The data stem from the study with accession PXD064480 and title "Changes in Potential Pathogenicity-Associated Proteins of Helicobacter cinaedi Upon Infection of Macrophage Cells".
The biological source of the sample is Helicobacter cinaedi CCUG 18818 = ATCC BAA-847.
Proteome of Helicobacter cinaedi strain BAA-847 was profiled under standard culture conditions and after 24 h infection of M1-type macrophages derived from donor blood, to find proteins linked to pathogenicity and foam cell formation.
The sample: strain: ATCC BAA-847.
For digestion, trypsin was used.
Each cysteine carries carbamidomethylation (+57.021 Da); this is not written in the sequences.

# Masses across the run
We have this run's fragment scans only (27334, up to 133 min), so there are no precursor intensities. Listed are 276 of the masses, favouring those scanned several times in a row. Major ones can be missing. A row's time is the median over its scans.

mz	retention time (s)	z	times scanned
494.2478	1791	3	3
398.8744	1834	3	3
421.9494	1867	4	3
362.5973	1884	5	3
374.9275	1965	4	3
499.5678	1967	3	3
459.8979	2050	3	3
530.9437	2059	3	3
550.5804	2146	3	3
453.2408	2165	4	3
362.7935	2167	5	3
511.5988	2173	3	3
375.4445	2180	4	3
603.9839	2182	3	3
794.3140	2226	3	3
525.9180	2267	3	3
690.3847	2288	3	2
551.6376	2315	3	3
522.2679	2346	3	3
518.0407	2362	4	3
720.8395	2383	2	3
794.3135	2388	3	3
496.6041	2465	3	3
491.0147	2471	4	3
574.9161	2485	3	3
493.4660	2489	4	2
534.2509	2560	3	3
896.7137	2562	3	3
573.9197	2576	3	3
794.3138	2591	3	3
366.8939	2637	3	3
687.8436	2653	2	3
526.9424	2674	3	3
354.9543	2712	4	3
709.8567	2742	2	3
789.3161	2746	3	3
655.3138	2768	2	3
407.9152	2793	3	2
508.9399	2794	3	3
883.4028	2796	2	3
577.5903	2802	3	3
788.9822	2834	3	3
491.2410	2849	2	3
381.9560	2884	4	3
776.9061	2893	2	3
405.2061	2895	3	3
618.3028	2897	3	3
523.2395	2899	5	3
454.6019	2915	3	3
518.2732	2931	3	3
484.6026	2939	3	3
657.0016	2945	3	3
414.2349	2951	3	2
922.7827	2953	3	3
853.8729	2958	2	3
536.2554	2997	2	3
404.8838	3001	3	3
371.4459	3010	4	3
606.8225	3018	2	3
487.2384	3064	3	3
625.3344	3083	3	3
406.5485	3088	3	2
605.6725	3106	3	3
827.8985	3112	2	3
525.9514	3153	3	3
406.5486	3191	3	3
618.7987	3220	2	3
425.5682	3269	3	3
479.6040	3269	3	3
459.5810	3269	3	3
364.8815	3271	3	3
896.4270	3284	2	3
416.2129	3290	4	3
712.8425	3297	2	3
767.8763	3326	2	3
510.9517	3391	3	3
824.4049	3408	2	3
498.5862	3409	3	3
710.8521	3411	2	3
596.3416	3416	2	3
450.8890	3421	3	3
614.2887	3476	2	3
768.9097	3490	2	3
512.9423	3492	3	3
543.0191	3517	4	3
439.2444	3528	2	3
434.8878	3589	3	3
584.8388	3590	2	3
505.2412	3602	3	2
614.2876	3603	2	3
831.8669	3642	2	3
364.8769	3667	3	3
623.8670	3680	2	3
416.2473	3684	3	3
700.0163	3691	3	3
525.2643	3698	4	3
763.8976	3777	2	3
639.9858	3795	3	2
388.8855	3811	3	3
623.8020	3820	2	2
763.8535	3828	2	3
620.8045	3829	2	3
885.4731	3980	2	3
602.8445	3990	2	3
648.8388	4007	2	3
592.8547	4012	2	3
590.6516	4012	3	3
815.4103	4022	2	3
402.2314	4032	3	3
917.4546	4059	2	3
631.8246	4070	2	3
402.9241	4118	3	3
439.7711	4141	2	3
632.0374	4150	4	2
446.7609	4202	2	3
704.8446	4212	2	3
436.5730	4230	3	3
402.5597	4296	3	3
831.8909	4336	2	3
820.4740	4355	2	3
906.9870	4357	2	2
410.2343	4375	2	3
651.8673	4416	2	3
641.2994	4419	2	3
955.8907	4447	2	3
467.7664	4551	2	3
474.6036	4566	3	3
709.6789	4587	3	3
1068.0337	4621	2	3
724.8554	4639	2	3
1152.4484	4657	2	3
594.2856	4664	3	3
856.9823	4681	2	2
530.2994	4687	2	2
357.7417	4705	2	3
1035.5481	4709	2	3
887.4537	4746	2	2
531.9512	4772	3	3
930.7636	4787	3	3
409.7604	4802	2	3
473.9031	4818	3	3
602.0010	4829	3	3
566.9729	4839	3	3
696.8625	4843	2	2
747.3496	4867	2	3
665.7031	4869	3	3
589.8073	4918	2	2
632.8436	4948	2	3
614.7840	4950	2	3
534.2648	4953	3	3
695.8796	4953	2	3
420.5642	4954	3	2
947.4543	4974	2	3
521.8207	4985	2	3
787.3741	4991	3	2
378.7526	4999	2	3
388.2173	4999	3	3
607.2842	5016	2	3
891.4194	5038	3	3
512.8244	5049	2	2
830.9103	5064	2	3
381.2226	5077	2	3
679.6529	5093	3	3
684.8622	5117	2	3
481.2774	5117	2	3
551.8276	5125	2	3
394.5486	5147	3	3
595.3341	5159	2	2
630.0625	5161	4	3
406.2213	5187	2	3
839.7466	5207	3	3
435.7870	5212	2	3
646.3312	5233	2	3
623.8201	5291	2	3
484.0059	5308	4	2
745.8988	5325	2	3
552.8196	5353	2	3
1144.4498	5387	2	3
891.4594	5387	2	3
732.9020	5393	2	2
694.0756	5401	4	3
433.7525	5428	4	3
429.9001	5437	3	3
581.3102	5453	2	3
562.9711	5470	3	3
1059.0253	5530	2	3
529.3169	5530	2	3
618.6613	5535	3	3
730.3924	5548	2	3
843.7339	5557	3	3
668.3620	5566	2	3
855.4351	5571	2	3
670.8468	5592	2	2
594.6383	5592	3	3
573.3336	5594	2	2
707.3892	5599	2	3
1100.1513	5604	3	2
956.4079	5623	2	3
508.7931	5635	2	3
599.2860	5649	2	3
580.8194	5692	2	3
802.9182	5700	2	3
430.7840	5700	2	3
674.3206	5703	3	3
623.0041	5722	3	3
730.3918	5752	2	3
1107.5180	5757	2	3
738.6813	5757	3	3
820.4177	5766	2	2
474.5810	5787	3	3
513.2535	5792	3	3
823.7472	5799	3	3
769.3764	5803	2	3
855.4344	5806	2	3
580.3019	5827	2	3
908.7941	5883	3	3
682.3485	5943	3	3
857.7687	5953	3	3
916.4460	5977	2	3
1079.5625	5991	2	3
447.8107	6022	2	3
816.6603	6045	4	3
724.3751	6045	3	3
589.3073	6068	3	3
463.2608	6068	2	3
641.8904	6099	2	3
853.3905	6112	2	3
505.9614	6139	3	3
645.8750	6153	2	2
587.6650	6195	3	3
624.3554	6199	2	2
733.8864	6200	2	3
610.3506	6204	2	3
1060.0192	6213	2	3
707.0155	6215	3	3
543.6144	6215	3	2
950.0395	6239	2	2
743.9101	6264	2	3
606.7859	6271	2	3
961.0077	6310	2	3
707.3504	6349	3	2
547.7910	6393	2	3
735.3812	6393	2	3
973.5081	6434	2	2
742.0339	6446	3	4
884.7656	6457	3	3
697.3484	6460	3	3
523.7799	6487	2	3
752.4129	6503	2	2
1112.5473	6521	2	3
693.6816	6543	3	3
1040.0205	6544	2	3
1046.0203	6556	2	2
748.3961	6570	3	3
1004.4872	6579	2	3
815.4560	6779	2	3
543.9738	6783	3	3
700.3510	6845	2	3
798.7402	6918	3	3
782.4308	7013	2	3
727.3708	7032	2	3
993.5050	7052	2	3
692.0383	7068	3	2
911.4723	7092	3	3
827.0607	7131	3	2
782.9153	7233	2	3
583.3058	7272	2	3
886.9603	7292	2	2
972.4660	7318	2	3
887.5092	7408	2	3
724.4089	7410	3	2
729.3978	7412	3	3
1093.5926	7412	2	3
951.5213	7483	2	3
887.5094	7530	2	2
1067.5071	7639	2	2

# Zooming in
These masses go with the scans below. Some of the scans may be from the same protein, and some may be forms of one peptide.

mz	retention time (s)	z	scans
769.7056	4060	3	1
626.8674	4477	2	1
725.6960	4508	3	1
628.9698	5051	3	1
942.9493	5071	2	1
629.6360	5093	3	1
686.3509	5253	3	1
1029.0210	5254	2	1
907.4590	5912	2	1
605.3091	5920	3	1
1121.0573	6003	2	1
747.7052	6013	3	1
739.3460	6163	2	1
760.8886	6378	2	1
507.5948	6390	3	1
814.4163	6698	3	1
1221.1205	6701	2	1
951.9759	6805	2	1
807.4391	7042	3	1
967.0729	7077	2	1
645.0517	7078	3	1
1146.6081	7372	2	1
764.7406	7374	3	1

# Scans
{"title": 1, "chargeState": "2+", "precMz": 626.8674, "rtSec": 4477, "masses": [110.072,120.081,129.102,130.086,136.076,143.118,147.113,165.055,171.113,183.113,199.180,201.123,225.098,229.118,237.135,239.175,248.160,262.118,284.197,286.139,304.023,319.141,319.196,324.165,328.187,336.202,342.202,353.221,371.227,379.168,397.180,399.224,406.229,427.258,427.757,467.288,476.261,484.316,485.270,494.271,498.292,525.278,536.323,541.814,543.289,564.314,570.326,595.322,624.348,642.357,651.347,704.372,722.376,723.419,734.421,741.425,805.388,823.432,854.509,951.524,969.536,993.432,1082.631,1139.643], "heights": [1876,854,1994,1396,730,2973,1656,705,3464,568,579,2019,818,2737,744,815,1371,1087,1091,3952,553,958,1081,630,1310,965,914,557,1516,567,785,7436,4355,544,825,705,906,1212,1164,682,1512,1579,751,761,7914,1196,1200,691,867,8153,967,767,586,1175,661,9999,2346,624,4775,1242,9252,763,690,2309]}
Peaks accounted for:
ion	m/z
y1	147.11
y2	248.16
y3	319.20
y4	406.23
y5	543.29
y6	642.36
y7	741.43
y8	854.51
y8^2	427.76
y9	969.54
y9^2	485.27
y10^2	541.81
y11	1139.64
y11^2	570.33
b2	171.11
b3	284.20
b4	399.22
y1-18	129.10
y1-17	130.09
y5-18	525.28
y6-18	624.35
y7-18	723.42
y9-18	951.52
y9-18^2	476.26
a2	143.12
a4	371.23
internal ID-28	201.12
internal HS	225.10
internal ID	229.12
internal VH	237.14
internal GID	286.14
internal VHS	324.17
internal DIV	328.19
internal VVH	336.20
internal IDI	342.20
internal HSAT	397.18
internal DIVV	427.26
Imm-H	110.07
Best candidate: LGIDIVVHSATK, very strong, 99%
From: Cystathionine beta-lyase (metC, A0AAI8MLY3)

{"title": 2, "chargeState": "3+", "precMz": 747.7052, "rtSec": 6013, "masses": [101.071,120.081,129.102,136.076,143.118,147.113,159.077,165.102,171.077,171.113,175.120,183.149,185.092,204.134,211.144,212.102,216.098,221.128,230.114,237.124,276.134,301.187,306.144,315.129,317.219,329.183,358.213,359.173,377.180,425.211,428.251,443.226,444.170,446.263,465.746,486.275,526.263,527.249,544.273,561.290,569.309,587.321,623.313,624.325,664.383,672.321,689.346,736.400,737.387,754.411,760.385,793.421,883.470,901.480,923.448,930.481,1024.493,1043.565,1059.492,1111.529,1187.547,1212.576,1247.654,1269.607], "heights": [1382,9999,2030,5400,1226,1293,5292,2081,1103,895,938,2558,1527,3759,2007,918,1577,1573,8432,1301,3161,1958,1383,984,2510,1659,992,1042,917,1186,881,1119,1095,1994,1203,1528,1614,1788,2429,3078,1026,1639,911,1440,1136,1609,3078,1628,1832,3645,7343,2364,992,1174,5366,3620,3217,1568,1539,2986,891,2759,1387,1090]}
Peaks accounted for:
ion	m/z
y1	147.11
y2	204.13
y3	317.22
y4	446.26
y5	561.29
y6	689.35
y7	760.39
y8	923.45
y9	1024.49
y10	1111.53
y11	1212.58
b2	159.08
b3	230.11
b4	329.18
b5	443.23
b6	544.27
b8	754.41
b9	901.48
y1-18	129.10
y4-18	428.25
y6-17	672.32
b3-18	212.10
b5-18	425.21
b6-18	526.26
b6-17	527.25
b7-18	623.31
b8-18	736.40
b8-17	737.39
b9-18	883.47
a4	301.19
internal AV-28	143.12
internal AV	171.11
internal PI-28	183.15
internal PI	211.14
internal NT	216.10
internal FQ	276.13
internal AQD	315.13
internal PIF	358.21
internal FQT-18	359.17
internal FQT	377.18
internal AQDE	444.17
internal PIFQ	486.28
internal PIFQT	587.32
Imm-Q	101.07
Imm-F	120.08
Imm-Y	136.08
Best candidate: TGAVNTPIFQTSTYAQDELGK, very strong, 99%
From: Cystathionine beta-lyase (metC, A0AAI8MLY3)
Apparently also in the isolation window: TFGFLHEVNYLR (2+), giving y1 175.12, b3 306.14, y5 664.38, y6 793.42, y7 930.48, y8 1043.57, y10 1247.65

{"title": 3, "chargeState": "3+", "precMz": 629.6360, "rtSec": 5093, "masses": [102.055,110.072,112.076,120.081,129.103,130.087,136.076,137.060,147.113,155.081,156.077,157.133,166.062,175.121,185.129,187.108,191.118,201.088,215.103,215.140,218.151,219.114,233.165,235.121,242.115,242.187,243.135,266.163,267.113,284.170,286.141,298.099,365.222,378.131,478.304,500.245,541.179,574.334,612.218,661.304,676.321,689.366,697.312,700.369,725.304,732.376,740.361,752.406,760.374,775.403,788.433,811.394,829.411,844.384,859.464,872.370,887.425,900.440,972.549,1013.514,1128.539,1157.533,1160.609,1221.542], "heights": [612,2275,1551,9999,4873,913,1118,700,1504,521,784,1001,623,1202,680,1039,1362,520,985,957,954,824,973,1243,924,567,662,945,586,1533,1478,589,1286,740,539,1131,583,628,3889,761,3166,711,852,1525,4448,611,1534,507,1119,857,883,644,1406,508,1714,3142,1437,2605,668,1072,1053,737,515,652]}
Peaks accounted for:
ion	m/z
y1	147.11
y2	284.17
y4	500.25
y6	700.37
y7	829.41
y8	900.44
y9	1013.51
y10	1160.61
b2	298.10
b4	541.18
b5	612.22
b6	725.30
b7	872.37
y1-18	129.10
y1-17	130.09
y2-18	266.16
y4-17^2	242.12
y7-18	811.39
a6	697.31
internal AL-28	157.13
internal AL	185.13
internal AE	201.09
Imm-E	102.06
Imm-H	110.07
Imm-F	120.08
Best candidate: HCENALFLAESLSEHK selected as M+2, very strong, 99%
From: Cystathionine beta-lyase (metC, A0AAI8MLY3)

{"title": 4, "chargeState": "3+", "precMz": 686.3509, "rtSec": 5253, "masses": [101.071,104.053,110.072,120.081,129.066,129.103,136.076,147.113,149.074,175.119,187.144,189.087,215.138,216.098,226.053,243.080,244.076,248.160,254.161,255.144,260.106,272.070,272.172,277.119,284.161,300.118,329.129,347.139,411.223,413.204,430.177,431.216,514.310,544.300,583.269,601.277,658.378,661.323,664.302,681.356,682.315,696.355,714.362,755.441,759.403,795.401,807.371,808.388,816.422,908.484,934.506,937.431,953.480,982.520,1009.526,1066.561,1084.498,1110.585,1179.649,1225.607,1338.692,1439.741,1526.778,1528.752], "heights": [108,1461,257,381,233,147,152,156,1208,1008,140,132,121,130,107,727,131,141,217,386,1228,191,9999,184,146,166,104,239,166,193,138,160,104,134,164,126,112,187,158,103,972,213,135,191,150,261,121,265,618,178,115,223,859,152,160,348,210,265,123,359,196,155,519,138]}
Peaks accounted for:
ion	m/z
y1	175.12
y2	272.17
y7	759.40
y8	816.42
y9	953.48
y10	1066.56
y11	1179.65
b2	260.11
b3	347.14
y2-18	254.16
y2-17	255.14
b2-17	243.08
b3-18	329.13
b4-18	430.18
internal TL-28	187.14
internal ST	189.09
internal TL	215.14
internal QS	216.10
internal TLDT	431.22
Imm-Q	101.07
Imm-M	104.05
Imm-H	110.07
Best candidate: MQSTLDTTLIHGGLTTDPR, very strong, 99%
From: Cystathionine beta-lyase (metC, A0AAI8MLY3)

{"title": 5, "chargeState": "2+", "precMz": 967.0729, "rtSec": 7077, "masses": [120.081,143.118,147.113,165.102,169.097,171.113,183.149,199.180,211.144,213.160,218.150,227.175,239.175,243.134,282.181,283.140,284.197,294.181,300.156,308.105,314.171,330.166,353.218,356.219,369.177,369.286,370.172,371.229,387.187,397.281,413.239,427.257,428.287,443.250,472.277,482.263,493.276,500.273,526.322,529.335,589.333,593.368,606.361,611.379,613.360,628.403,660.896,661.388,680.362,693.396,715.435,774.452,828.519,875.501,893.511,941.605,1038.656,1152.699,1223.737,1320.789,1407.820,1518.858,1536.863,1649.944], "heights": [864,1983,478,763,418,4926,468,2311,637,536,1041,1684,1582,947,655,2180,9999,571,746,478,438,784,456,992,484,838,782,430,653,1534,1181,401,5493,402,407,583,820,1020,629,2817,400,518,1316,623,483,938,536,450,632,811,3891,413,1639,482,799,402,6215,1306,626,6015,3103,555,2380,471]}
Peaks accounted for:
ion	m/z
y1	147.11
y2	218.15
y4	428.29
y5	529.34
y6	628.40
y7	715.44
y8	828.52
y9	941.61
y10	1038.66
y11	1152.70
y12	1223.74
y13	1320.79
y13^2	660.90
y14	1407.82
y15	1536.86
y16	1649.94
b2	171.11
b3	284.20
b4	397.28
b5	526.32
b6	613.36
y6-17	611.38
y15-18	1518.86
a2	143.12
a4	369.29
internal PA	169.10
internal PL-28	183.15
internal LI-28	199.18
internal PL	211.14
internal VL	213.16
internal LI	227.18
internal IE	243.13
internal PLA	282.18
internal PAN	283.14
internal IES	330.17
internal LIE	356.22
internal SPAN	370.17
internal LIES	443.25
internal PANPL	493.28
internal PANPLL	606.36
Best candidate: AVLIESPANPLLSVTPLAK, very strong, 99%
From: Cystathionine beta-lyase (metC, A0AAI8MLY3)

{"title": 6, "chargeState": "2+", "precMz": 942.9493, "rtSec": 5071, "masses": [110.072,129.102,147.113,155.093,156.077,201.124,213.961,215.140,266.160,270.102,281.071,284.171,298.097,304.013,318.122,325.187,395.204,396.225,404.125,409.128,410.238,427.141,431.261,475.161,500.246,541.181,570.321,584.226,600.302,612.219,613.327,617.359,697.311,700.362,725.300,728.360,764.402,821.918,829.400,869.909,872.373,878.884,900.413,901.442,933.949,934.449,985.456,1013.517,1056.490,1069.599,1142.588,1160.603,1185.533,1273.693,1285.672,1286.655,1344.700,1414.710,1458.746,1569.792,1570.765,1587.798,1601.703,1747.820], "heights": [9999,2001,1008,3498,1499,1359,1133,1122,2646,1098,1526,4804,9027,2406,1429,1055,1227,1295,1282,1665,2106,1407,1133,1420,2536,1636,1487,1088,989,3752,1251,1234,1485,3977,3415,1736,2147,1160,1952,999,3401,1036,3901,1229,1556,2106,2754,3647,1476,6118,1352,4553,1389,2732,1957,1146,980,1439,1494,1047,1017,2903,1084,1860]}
Peaks accounted for:
ion	m/z
y1	147.11
y2	284.17
y4	500.25
y5	613.33
y6	700.36
y7	829.40
y9	1013.52
y10	1160.60
y11	1273.69
y12	1344.70
y13	1458.75
y14	1587.80
y15	1747.82
b2	298.10
b3	427.14
b4	541.18
b5	612.22
b6	725.30
b7	872.37
b8	985.46
b9	1056.49
b10	1185.53
b14	1601.70
b15^2	869.91
y1-18	129.10
y2-18	266.16
y3-18	395.20
y10-18	1142.59
y14-18	1569.79
y14-17	1570.77
b3-18	409.13
a2	270.10
a5	584.23
a6	697.31
p-18^2	933.95
p-17^2	934.45
internal SL	201.12
internal CEN	404.13
internal CENA	475.16
Imm-H	110.07
Best candidate: HCENALFLAESLSEHK, very strong, 99%
From: Cystathionine beta-lyase (metC, A0AAI8MLY3)

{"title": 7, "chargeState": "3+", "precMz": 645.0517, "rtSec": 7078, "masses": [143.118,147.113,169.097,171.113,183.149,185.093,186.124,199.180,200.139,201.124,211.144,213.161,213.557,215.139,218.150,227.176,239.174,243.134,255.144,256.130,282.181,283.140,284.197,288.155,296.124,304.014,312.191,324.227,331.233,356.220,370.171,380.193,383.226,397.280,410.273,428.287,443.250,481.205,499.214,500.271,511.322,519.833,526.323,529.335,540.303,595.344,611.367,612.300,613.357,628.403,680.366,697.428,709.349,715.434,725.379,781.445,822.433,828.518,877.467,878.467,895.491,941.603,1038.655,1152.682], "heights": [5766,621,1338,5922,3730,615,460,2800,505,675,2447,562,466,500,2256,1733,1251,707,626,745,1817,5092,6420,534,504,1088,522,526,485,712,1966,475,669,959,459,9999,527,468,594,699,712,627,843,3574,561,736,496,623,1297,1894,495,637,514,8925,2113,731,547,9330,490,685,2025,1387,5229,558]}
The same neutral mass as scan 5, at another charge and at about the same time. Shared peaks include scan 5's y2, y4, y5, y6, y7, y8, y9 and y10.
Peaks accounted for:
ion	m/z
y1	147.11
y2	218.15
y3	331.23
y4	428.29
y5	529.34
y6	628.40
y7	715.43
y8	828.52
y9	941.60
y10	1038.66
y10^2	519.83
b2	171.11
b3	284.20
b4	397.28
b5	526.32
b6	613.36
b8	781.45
b9	895.49
y2-18	200.14
y2-17	201.12
y4-18	410.27
y5-18	511.32
y7-18	697.43
b6-18	595.34
b9-17	878.47
a2	143.12
internal PA	169.10
internal PL-28	183.15
internal SP	185.09
internal LI-28	199.18
internal PL	211.14
internal VL	213.16
internal IE-28	215.14
internal LI	227.18
internal IE	243.13
internal SPA	256.13
internal PLA	282.18
internal PAN	283.14
internal SVT	288.16
internal TPL	312.19
internal PLL	324.23
internal LIE	356.22
internal SPAN	370.17
internal PANP	380.19
internal TPLA	383.23
internal LIES	443.25
Best candidate: AVLIESPANPLLSVTPLAK, very strong, 99%
From: Cystathionine beta-lyase (metC, A0AAI8MLY3)

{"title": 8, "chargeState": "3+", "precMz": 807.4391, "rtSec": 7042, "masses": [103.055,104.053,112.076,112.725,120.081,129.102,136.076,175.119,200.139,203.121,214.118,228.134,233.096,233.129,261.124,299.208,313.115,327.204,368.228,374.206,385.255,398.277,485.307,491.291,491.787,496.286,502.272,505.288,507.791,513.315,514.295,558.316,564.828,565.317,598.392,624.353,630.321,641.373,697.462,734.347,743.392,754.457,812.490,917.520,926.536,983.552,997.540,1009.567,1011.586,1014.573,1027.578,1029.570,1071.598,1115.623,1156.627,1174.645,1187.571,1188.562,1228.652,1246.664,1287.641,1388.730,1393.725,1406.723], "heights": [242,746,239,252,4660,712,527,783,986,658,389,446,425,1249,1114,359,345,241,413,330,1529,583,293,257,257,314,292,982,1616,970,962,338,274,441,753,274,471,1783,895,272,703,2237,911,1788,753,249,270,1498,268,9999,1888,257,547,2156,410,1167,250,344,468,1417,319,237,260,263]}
Peaks accounted for:
ion	m/z
y1	175.12
y3	385.26
y4	513.32
y5	641.37
y6	754.46
y7	917.52
y8	1014.57
y8^2	507.79
y9	1115.62
y9^2	558.32
y10	1246.66
y11	1393.73
b4	398.28
b5	485.31
b6	598.39
b7	697.46
b8	812.49
b9	926.54
b10	1027.58
b10^2	514.30
b11	1174.65
y3-17	368.23
y4-17	496.29
y8-17	997.54
y10-18	1228.65
b10-18	1009.57
b10-18^2	505.29
b11-18	1156.63
b13-18	1388.73
b14-18^2	743.39
internal MT	233.10
internal PY-28	233.13
internal PY	261.12
internal PYL	374.21
internal PYLQQ	630.32
Imm-M	104.05
Imm-F	120.08
Imm-Y	136.08
Best candidate: KGVLSIVDNTFMTPYLQQPLR, very strong, 99%
From: Cystathionine beta-lyase (metC, A0AAI8MLY3)

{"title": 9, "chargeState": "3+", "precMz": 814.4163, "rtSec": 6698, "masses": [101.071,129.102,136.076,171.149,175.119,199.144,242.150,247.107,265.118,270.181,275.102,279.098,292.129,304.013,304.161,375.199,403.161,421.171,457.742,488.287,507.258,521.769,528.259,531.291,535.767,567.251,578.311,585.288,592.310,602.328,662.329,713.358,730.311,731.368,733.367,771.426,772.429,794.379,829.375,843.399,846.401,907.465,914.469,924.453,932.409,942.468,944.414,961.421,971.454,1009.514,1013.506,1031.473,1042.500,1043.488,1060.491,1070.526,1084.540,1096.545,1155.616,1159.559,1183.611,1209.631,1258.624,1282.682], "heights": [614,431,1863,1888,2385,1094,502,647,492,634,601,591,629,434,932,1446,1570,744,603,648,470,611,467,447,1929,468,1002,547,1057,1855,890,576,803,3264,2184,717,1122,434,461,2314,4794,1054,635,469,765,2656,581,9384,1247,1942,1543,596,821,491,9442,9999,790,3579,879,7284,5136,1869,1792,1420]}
Peaks accounted for:
ion	m/z
y1	175.12
y2	304.16
y3	375.20
y4	488.29
y5	602.33
y6	731.37
y7	846.40
y8	961.42
y9	1060.49
y10	1159.56
y11	1258.62
b5	528.26
b7	730.31
b8	843.40
b9	942.47
b10	1013.51
b10^2	507.26
b11	1070.53
b11^2	535.77
b12	1183.61
b12^2	592.31
b13	1282.68
y6-18	713.36
y7-17	829.38
b9-18	924.45
a9	914.47
a12	1155.62
internal VV-28	171.15
internal VV	199.14
internal AGL	242.15
internal GLV	270.18
Imm-Y	136.08
Best candidate: YLGGHSDLVAGLVVVDDENLAER, very strong, 99%
From: Cystathionine beta-lyase (metC, A0AAI8MLY3)
Apparently also in the isolation window: EYQLSYLAMNELR (2+), giving b3 421.17, y4 531.29, y5 662.33, y6 733.37, y8 1009.51, y9 1096.55, y10 1209.63

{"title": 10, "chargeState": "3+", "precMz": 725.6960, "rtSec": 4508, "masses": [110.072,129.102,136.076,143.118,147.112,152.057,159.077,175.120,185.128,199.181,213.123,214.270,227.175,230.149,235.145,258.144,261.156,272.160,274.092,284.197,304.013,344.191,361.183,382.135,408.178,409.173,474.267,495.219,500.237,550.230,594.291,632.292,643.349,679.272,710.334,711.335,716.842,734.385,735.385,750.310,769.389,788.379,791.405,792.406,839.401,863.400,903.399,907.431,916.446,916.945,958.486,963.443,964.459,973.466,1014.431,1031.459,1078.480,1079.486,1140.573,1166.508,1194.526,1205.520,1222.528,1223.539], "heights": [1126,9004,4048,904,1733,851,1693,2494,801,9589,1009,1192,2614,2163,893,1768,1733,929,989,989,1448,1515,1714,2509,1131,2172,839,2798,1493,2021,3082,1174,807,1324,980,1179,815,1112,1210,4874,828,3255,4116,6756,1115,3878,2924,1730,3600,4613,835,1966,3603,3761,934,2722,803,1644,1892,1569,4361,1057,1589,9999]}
Peaks accounted for:
ion	m/z
y1	147.11
y3	261.16
y5	550.23
y6	679.27
y7	750.31
y8	863.40
y17^2	916.45
y18^2	973.47
b2	230.15
b3	344.19
y1-18	129.10
y17-18^2	907.43
y18-18^2	964.46
b2-17	213.12
y17^2 13C	916.95
Best candidate: TKNPTRDGIESLIAECEGGK, strong, 90%
From: Cystathionine beta-lyase (metC, A0AAI8MLY3)

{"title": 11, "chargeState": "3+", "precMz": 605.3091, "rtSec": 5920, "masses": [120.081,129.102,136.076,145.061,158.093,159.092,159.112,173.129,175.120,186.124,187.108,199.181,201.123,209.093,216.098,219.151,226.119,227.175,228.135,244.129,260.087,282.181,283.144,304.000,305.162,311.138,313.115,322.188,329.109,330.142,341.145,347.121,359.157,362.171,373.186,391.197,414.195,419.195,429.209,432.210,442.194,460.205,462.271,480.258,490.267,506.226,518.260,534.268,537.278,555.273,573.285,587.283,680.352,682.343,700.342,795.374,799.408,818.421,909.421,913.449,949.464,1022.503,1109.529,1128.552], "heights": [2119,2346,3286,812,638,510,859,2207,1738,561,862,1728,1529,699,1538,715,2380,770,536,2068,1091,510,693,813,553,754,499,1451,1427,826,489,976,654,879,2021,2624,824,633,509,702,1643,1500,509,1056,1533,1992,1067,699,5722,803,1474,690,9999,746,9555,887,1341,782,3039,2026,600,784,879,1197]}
Peaks accounted for:
ion	m/z
y1	175.12
y2	322.19
y4	480.26
y5	537.28
y6	700.34
y7	799.41
y8	913.45
y10	1128.55
b2	145.06
b3	260.09
b4	347.12
b5	460.21
b6	573.29
y1-17	158.09
y2-17	305.16
y7-18^2	391.20
b4-18	329.11
b5-18	442.19
b6-18	555.27
a5	432.21
internal SI-28	173.13
internal II-28	199.18
internal SI	201.12
internal SQ	216.10
internal II	227.18
internal SQN	330.14
internal SQNV	429.21
Imm-F	120.08
Imm-Y	136.08
Best candidate: SGDSIIISQNVYGGTFR, very strong, 99%
From: Cystathionine beta-lyase (metC, A0AAI8MLY3)

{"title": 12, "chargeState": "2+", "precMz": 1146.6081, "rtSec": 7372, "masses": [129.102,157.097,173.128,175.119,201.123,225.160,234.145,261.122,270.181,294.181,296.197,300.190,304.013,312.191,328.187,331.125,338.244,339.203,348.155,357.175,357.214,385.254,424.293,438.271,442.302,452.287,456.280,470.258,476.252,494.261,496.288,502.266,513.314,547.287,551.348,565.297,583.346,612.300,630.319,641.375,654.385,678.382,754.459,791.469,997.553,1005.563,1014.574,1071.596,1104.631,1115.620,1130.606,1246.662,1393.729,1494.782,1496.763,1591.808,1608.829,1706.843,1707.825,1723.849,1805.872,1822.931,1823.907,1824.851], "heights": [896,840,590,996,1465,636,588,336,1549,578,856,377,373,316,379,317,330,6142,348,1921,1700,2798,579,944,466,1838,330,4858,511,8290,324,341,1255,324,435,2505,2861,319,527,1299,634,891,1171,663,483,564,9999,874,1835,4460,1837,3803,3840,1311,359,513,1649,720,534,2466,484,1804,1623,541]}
Relative to scan 8, the neutral mass is about 128.09 Da lighter. Recurring here: scan 8's y3, y4, y5, y6, y8, y9, y10 and y11. Shifted by that mass: scan 8's b4 to 270.18 (b3 here), b5 to 357.21 (b4 here).
Peaks accounted for:
ion	m/z
y1	175.12
y3	385.25
y4	513.31
y5	641.38
y6	754.46
y8	1014.57
y9	1115.62
y10	1246.66
y11	1393.73
y12	1494.78
y13	1608.83
y14	1723.85
y15	1822.93
b2	157.10
b3	270.18
b4	357.21
y4-17	496.29
y8-17	997.55
y13-17	1591.81
b4-18	339.20
b5-18	452.29
a2	129.10
internal LS-28	173.13
internal LS	201.12
internal PY	261.12
internal VLS	300.19
internal IVD	328.19
internal DNT	331.13
internal PYLQ	502.27
Best candidate: GVLSIVDNTFMTPYLQQPLR, very strong, 99%
From: Cystathionine beta-lyase (metC, A0AAI8MLY3)

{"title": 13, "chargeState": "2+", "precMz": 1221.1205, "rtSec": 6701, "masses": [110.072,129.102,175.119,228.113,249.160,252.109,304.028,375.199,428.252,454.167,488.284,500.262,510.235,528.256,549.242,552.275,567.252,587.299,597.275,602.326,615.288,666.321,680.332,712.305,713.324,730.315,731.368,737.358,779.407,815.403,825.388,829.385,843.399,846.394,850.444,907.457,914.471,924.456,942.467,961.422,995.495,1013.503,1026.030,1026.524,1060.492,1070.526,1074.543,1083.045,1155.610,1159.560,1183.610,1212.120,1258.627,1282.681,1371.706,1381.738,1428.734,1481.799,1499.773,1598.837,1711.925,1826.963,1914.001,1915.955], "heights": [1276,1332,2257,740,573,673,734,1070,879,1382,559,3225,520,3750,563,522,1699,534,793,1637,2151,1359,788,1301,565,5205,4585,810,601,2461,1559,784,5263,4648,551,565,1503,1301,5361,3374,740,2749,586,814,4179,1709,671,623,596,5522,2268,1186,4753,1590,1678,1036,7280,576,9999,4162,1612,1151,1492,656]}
The same neutral mass as scan 9, in a different charge state and at about the same time. Recurring here: that scan's y4, y5, y6, y7, y8, y9, y10 and y11.
Peaks accounted for:
ion	m/z
y1	175.12
y3	375.20
y4	488.28
y5	602.33
y6	731.37
y7	846.39
y8	961.42
y9	1060.49
y10	1159.56
y11	1258.63
y12	1371.71
y13	1428.73
y14	1499.77
y15	1598.84
y16	1711.93
y17	1826.96
y19^2	1026.03
y21^2	1083.05
b5	528.26
b6	615.29
b7	730.32
b8	843.40
b9	942.47
b10	1013.50
b11	1070.53
b12	1183.61
b13	1282.68
b14	1381.74
b6-18	597.28
b7-18	712.31
b8-18	825.39
b9-18	924.46
b10-18	995.50
a2	249.16
a5	500.26
a8	815.40
a9	914.47
a12	1155.61
p-18^2	1212.12
internal GGH	252.11
Imm-H	110.07
y19^2 13C	1026.52
Best candidate: YLGGHSDLVAGLVVVDDENLAER, very strong, 99%
From: Cystathionine beta-lyase (metC, A0AAI8MLY3)

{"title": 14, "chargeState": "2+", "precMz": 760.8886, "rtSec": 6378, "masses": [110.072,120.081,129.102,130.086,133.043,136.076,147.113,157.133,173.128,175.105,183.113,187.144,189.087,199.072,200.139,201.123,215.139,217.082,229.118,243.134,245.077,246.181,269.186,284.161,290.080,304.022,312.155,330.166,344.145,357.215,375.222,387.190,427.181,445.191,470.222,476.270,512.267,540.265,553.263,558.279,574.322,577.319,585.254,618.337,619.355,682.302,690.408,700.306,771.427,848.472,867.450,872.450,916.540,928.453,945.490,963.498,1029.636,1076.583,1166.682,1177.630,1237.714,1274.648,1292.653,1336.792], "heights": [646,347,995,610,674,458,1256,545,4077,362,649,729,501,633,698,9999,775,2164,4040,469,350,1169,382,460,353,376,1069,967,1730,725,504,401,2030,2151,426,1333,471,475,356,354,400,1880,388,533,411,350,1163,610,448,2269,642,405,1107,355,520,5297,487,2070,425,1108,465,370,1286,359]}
Peaks accounted for:
ion	m/z
y1	147.11
y2	246.18
y3	375.22
y4	476.27
y5	577.32
y6	690.41
y8	848.47
y9	963.50
y10	1076.58
y11	1177.63
y12	1292.65
b2	229.12
b3	344.15
b4	445.19
b5	558.28
y1-18	129.10
y1-17	130.09
y3-18	357.22
y9-18	945.49
y12-18	1274.65
b4-18	427.18
b5-18	540.27
a2	201.12
internal TL-28	187.14
internal DT-28	189.09
internal DT-18	199.07
internal TL	215.14
internal DT	217.08
internal LDT-18	312.16
internal LDT	330.17
internal LDSA	387.19
Best candidate: DLDTLDSALTTEVK, very strong, 99%
From: Cystathionine beta-lyase (metC, A0AAI8MLY3)
Apparently also in the isolation window: ALCEEGIAVVAHIGLKPQFAR (3+), giving y5 618.34, y8 916.54, y10 1166.68, y11 1237.71, y12 1336.79

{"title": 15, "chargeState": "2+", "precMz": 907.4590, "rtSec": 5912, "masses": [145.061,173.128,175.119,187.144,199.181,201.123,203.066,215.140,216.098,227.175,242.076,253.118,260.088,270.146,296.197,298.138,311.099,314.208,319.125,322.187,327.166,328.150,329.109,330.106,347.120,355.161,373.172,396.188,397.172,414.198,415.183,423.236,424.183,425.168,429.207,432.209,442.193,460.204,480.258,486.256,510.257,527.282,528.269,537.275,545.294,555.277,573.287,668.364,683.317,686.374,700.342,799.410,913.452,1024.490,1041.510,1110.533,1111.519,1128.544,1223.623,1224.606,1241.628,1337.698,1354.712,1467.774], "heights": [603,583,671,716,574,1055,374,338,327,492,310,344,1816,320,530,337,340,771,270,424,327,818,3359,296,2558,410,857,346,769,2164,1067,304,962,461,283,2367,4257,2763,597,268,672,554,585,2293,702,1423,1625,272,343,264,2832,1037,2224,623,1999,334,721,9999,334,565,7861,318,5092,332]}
The same neutral mass as scan 11, in a different charge state and at about the same time. The peaks in common include scan 11's y1, y2, y4, y5, y6, y7, y8 and y10.
Peaks accounted for:
ion	m/z
y1	175.12
y2	322.19
y3	423.24
y4	480.26
y5	537.28
y6	700.34
y7	799.41
y8	913.45
y9	1041.51
y10	1128.54
y11	1241.63
y12	1354.71
b2	145.06
b3	260.09
b4	347.12
b5	460.20
b6	573.29
b7	686.37
y6-17	683.32
y9-17	1024.49
y10-18	1110.53
y10-17	1111.52
y11-18	1223.62
y11-17	1224.61
b3-18	242.08
b4-18	329.11
b5-18	442.19
b6-18	555.28
b7-18	668.36
a4	319.13
a5	432.21
a6	545.29
internal SI-28	173.13
internal II-28	199.18
internal SI	201.12
internal DS	203.07
internal SQ	216.10
internal II	227.18
internal SII-18	296.20
internal SII	314.21
internal GDSI	373.17
internal SQNV	429.21
Best candidate: SGDSIIISQNVYGGTFR, very strong, 99%
From: Cystathionine beta-lyase (metC, A0AAI8MLY3)

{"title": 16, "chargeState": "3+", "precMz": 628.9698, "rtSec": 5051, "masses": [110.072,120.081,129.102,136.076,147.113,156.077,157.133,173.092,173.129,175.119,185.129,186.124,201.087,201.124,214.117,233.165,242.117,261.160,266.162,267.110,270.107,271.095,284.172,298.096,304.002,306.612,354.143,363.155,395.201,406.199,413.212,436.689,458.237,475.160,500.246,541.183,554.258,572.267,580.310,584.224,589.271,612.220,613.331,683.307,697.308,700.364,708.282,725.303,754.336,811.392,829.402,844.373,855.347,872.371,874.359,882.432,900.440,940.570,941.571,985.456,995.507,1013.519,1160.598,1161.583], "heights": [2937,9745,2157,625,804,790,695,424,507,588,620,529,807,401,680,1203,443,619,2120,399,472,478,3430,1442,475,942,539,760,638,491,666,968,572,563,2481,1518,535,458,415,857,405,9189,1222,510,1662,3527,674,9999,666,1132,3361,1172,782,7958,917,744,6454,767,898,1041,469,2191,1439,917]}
Same neutral mass as scan 6, at another charge and at about the same time. Shared peaks include scan 6's y1, y2, y4, y5, y6, y7, y9 and y10.
Peaks accounted for:
ion	m/z
y1	147.11
y2	284.17
y3	413.21
y4	500.25
y5	613.33
y6	700.36
y7	829.40
y8	900.44
y9	1013.52
y10	1160.60
b2	298.10
b4	541.18
b4^2	271.10
b5	612.22
b5^2	306.61
b6	725.30
b6^2	363.16
b7	872.37
b7^2	436.69
b8	985.46
y1-18	129.10
y2-18	266.16
y3-18	395.20
y7-18	811.39
y7-18^2	406.20
y8-18	882.43
y9-18	995.51
b6-17	708.28
b7-17	855.35
a5	584.22
a6	697.31
a7	844.37
internal AL-28	157.13
internal AE-28	173.09
internal SL-28	173.13
internal AL	185.13
internal AE	201.09
internal SL	201.12
internal LF-28	233.17
internal LF	261.16
internal EH	267.11
internal SEH	354.14
internal CENA	475.16
Imm-H	110.07
Imm-F	120.08
Best candidate: HCENALFLAESLSEHK, very strong, 99%
From: Cystathionine beta-lyase (metC, A0AAI8MLY3)

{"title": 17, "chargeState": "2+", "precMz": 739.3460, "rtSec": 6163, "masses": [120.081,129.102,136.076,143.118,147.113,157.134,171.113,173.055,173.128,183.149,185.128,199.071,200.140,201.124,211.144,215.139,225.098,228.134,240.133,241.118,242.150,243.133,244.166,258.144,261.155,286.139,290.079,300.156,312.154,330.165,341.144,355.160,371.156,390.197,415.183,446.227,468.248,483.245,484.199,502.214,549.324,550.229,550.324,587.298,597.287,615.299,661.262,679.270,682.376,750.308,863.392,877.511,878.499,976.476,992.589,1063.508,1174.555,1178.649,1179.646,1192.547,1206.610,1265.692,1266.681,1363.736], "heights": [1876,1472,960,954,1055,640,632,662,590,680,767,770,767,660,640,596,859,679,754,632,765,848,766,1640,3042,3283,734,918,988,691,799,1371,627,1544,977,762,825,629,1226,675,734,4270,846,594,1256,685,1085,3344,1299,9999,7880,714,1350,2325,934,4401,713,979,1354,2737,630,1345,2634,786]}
Relative to scan 10, this peptide measures about 697.39 Da lighter. Shared peaks include that scan's y1, y3, y5, y6, y7 and y8.
Peaks accounted for:
ion	m/z
y1	147.11
y3	261.16
y4	390.20
y5	550.23
y6	679.27
y7	750.31
y8	863.39
y9	976.48
y10	1063.51
y11	1192.55
b2	173.06
b3	286.14
b4	415.18
b5	502.21
b6	615.30
y1-18	129.10
y6-18	661.26
b5-18	484.20
b6-18	597.29
a3	258.14
internal GI-28	143.12
internal IA-28	157.13
internal GI	171.11
internal SL-28	173.13
internal IA	185.13
internal SL	201.12
internal IE-28	215.14
internal IE	243.13
internal EC	290.08
internal GIE	300.16
internal IES-18	312.15
internal IES	330.17
Best candidate: DGIESLIAECEGGK, very strong, 99%
From: Cystathionine beta-lyase (metC, A0AAI8MLY3)

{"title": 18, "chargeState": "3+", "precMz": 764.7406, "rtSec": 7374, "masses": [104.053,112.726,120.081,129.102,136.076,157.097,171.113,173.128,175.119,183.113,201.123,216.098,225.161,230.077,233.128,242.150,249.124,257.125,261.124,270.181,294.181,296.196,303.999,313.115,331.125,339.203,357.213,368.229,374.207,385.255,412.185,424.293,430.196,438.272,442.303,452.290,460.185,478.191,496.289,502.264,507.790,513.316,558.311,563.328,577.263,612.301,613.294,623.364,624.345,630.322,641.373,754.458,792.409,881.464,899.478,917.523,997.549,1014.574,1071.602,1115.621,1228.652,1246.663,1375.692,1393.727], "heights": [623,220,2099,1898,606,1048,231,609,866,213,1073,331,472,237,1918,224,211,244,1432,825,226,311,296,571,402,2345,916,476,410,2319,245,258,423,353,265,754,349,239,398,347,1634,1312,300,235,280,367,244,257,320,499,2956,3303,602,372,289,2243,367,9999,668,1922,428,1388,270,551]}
The same neutral mass as scan 12, in a different charge state and at about the same time. Shared peaks include scan 12's y3, y4, y5, y6, y8, y9, y10 and y11.
Peaks accounted for:
ion	m/z
y1	175.12
y3	385.26
y4	513.32
y5	641.37
y6	754.46
y7	917.52
y8	1014.57
y8^2	507.79
y9	1115.62
y9^2	558.31
y10	1246.66
y11	1393.73
b2	157.10
b3	270.18
b4	357.21
b9	899.48
b13	1375.69
y3-17	368.23
y4-17	496.29
y5-17	624.35
y8-17	997.55
y10-18	1228.65
b4-18	339.20
b5-18	452.29
a2	129.10
internal LS-28	173.13
internal LS-18	183.11
internal LS	201.12
internal NT	216.10
internal DN	230.08
internal PY-28	233.13
internal LQ	242.15
internal TF	249.12
internal QQ	257.13
internal PY	261.12
internal DNT-18	313.12
internal DNT	331.13
internal PYL	374.21
internal VDNT	430.20
internal DNTF	478.19
internal PYLQ	502.26
internal PYLQQ	630.32
Imm-M	104.05
Imm-F	120.08
Imm-Y	136.08
Best candidate: GVLSIVDNTFMTPYLQQPLR, very strong, 99%
From: Cystathionine beta-lyase (metC, A0AAI8MLY3)

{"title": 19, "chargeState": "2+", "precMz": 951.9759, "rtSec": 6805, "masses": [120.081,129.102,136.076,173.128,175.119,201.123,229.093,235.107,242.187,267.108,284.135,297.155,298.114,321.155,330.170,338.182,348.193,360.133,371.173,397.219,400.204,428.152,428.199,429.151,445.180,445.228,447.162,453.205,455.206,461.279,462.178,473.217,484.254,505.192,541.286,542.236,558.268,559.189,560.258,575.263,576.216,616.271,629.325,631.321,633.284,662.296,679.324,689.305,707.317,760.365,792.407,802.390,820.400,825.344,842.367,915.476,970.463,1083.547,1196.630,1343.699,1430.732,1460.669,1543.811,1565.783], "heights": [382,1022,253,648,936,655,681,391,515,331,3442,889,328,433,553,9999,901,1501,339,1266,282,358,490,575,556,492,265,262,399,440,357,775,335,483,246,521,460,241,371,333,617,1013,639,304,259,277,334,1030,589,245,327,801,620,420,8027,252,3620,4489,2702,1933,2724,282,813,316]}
Peaks accounted for:
ion	m/z
y1	175.12
y2	338.18
y3	453.21
y4	616.27
y6	842.37
y7	970.46
y8	1083.55
y9	1196.63
y10	1343.70
y11	1430.73
y12	1543.81
b4	229.09
b5	360.13
b6	473.22
b8	707.32
b9	820.40
y2-17	321.16
y6-17	825.34
b6-18	455.21
b7-18	542.24
b8-18	689.31
b9-18	802.39
b10-18	915.48
a8	679.32
a9	792.41
internal LS-28	173.13
internal LS	201.12
internal SF	235.11
internal LK	242.19
internal LSF	348.19
internal LSFI	461.28
internal PEYD	505.19
Imm-F	120.08
Imm-Y	136.08
Best candidate: GGGGMLSFILKPEYDYR, very strong, 99%
From: Cystathionine beta-lyase (metC, A0AAI8MLY3)

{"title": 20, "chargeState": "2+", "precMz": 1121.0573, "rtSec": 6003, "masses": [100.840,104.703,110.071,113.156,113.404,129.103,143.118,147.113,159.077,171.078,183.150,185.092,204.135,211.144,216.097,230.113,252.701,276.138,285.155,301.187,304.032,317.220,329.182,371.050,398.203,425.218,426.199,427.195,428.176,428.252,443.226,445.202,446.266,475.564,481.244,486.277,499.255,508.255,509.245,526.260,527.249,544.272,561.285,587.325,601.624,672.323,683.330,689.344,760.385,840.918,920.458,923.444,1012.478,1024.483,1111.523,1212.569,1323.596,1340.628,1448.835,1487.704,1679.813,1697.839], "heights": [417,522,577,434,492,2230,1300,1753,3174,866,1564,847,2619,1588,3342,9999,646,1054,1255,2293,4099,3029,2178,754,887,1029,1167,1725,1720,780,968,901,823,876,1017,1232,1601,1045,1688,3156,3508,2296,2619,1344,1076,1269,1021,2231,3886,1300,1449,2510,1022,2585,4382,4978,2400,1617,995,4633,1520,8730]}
Same neutral mass as scan 2, in a different charge state and at about the same time. Shared peaks include scan 2's y4, y5, y6, y7, y8, y9, y10 and y11.
Peaks accounted for:
ion	m/z
y1	147.11
y2	204.14
y3	317.22
y4	446.27
y5	561.29
y6	689.34
y7	760.39
y8	923.44
y9	1024.48
y10	1111.52
y11	1212.57
y12	1340.63
y13	1487.70
y15	1697.84
b2	159.08
b3	230.11
b4	329.18
b5	443.23
b6	544.27
y1-18	129.10
y4-18	428.25
y6-17	672.32
y12-17	1323.60
y15-18	1679.81
y15-17^2	840.92
b5-18	425.22
b5-17	426.20
b6-18	526.26
b6-17	527.25
a4	301.19
internal PI-28	183.15
internal PI	211.14
internal NT	216.10
internal AVN	285.16
Best candidate: TGAVNTPIFQTSTYAQDELGK, very strong, 99%
From: Cystathionine beta-lyase (metC, A0AAI8MLY3)

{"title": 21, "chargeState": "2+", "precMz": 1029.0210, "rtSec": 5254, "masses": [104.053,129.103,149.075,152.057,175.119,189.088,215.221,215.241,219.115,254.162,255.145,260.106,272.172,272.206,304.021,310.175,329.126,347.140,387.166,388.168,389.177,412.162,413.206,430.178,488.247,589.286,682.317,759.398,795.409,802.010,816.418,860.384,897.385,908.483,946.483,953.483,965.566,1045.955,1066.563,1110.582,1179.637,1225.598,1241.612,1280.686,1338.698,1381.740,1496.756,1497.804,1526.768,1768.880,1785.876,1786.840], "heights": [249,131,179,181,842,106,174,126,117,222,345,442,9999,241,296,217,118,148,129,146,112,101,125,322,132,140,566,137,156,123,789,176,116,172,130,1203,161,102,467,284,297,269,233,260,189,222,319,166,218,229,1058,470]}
Same neutral mass as scan 4, in a different charge state and at about the same time. Recurring here: that scan's b3, y1, y2, y7, y8, y9, y10 and y11.
Peaks accounted for:
ion	m/z
y1	175.12
y2	272.17
y4	488.25
y5	589.29
y7	759.40
y8	816.42
y9	953.48
y10	1066.56
y11	1179.64
y12	1280.69
y13	1381.74
y14	1496.76
b2	260.11
b3	347.14
b11	1241.61
b17	1785.88
y2-18	254.16
y2-17	255.15
b3-18	329.13
b4-18	430.18
b8-18	860.38
internal ST	189.09
Imm-M	104.05
Best candidate: MQSTLDTTLIHGGLTTDPR, very strong, 99%
From: Cystathionine beta-lyase (metC, A0AAI8MLY3)

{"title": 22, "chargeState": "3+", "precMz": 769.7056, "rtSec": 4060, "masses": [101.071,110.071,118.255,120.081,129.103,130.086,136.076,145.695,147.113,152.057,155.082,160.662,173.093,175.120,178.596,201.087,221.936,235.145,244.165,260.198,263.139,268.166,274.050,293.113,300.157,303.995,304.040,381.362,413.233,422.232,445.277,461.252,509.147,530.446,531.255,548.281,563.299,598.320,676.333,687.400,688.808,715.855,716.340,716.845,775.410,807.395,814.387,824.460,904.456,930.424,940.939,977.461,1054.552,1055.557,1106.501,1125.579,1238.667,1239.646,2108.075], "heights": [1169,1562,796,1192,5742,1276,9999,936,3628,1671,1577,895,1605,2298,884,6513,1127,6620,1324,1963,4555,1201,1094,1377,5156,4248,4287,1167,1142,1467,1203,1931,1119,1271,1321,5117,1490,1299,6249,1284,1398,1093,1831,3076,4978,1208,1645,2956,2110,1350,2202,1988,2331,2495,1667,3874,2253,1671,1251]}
Peaks accounted for:
ion	m/z
y1	175.12
y4	461.25
y5	548.28
y6	676.33
y7	775.41
y8	904.46
y17^2	940.94
b2	263.14
y5-17	531.26
a2	235.15
internal PGL	268.17
internal PGLKSD	598.32
Imm-Q	101.07
Imm-Y	136.08
Best candidate: VYYPGLKSDSEYEVQSSQAR selected as M+1, strong, 90%
From: Cystathionine beta-lyase (metC, A0AAI8MLY3)

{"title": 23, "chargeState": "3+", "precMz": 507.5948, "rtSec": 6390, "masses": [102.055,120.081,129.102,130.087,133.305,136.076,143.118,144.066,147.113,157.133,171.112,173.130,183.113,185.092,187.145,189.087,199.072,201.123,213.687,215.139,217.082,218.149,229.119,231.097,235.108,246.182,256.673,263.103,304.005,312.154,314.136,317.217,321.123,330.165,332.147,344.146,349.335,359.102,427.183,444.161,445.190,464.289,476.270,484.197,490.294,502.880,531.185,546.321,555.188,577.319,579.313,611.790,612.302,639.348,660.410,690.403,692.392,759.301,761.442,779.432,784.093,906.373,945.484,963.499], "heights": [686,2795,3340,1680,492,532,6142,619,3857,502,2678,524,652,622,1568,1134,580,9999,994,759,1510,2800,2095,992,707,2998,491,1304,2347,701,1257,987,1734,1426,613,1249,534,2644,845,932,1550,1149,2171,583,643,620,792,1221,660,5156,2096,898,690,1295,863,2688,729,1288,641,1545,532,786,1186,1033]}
The same neutral mass as scan 14, at another charge and at about the same time. Recurring here: that scan's b3, b4, y1, y2, y4, y5, y6 and y9.
Peaks accounted for:
ion	m/z
y1	147.11
y2	246.18
y4	476.27
y5	577.32
y6	690.40
y7	761.44
y9	963.50
b2	229.12
b3	344.15
b4	445.19
y1-18	129.10
y1-17	130.09
y9-18	945.48
b4-18	427.18
a2	201.12
internal LDT-18	312.15
internal TTE-18	314.14
internal LDT	330.17
internal TTE	332.15
Imm-E	102.06
Best candidate: DLDTLDSALTTEVK, very strong, 99%
From: Cystathionine beta-lyase (metC, A0AAI8MLY3)

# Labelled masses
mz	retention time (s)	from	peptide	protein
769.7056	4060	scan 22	VYYPGLKSDSEYEVQSSQAR selected as M+1	metC
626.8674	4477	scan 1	LGIDIVVHSATK	metC
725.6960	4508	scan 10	TKNPTRDGIESLIAECEGGK	metC
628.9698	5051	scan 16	HCENALFLAESLSEHK	metC
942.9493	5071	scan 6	HCENALFLAESLSEHK	metC
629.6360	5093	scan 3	HCENALFLAESLSEHK selected as M+2	metC
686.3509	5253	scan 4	MQSTLDTTLIHGGLTTDPR	metC
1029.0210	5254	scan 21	MQSTLDTTLIHGGLTTDPR	metC
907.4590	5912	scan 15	SGDSIIISQNVYGGTFR	metC
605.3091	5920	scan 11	SGDSIIISQNVYGGTFR	metC
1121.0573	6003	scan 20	TGAVNTPIFQTSTYAQDELGK	metC
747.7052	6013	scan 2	TGAVNTPIFQTSTYAQDELGK	metC
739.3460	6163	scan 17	DGIESLIAECEGGK	metC
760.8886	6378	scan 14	DLDTLDSALTTEVK	metC
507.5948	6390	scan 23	DLDTLDSALTTEVK	metC
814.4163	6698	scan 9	YLGGHSDLVAGLVVVDDENLAER	metC
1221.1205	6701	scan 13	YLGGHSDLVAGLVVVDDENLAER	metC
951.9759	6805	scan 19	GGGGMLSFILKPEYDYR	metC
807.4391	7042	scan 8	KGVLSIVDNTFMTPYLQQPLR	metC
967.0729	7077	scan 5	AVLIESPANPLLSVTPLAK	metC
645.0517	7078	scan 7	AVLIESPANPLLSVTPLAK	metC
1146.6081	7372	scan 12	GVLSIVDNTFMTPYLQQPLR	metC
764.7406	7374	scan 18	GVLSIVDNTFMTPYLQQPLR	metC

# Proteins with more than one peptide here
- Scans 1, 2, 3, 4, 5, 6, 7, 8, 9, 10, 11, 12, 13, 14, 15, 16, 17, 18, 19, 20, 21, 22 and 23: 14 peptides of Cystathionine beta-lyase (metC, A0AAI8MLY3). These scans cover residues 1-40, 49-68, 89-105, 125-157, 165-220, 254-269 and 274-310 of its 383 residues.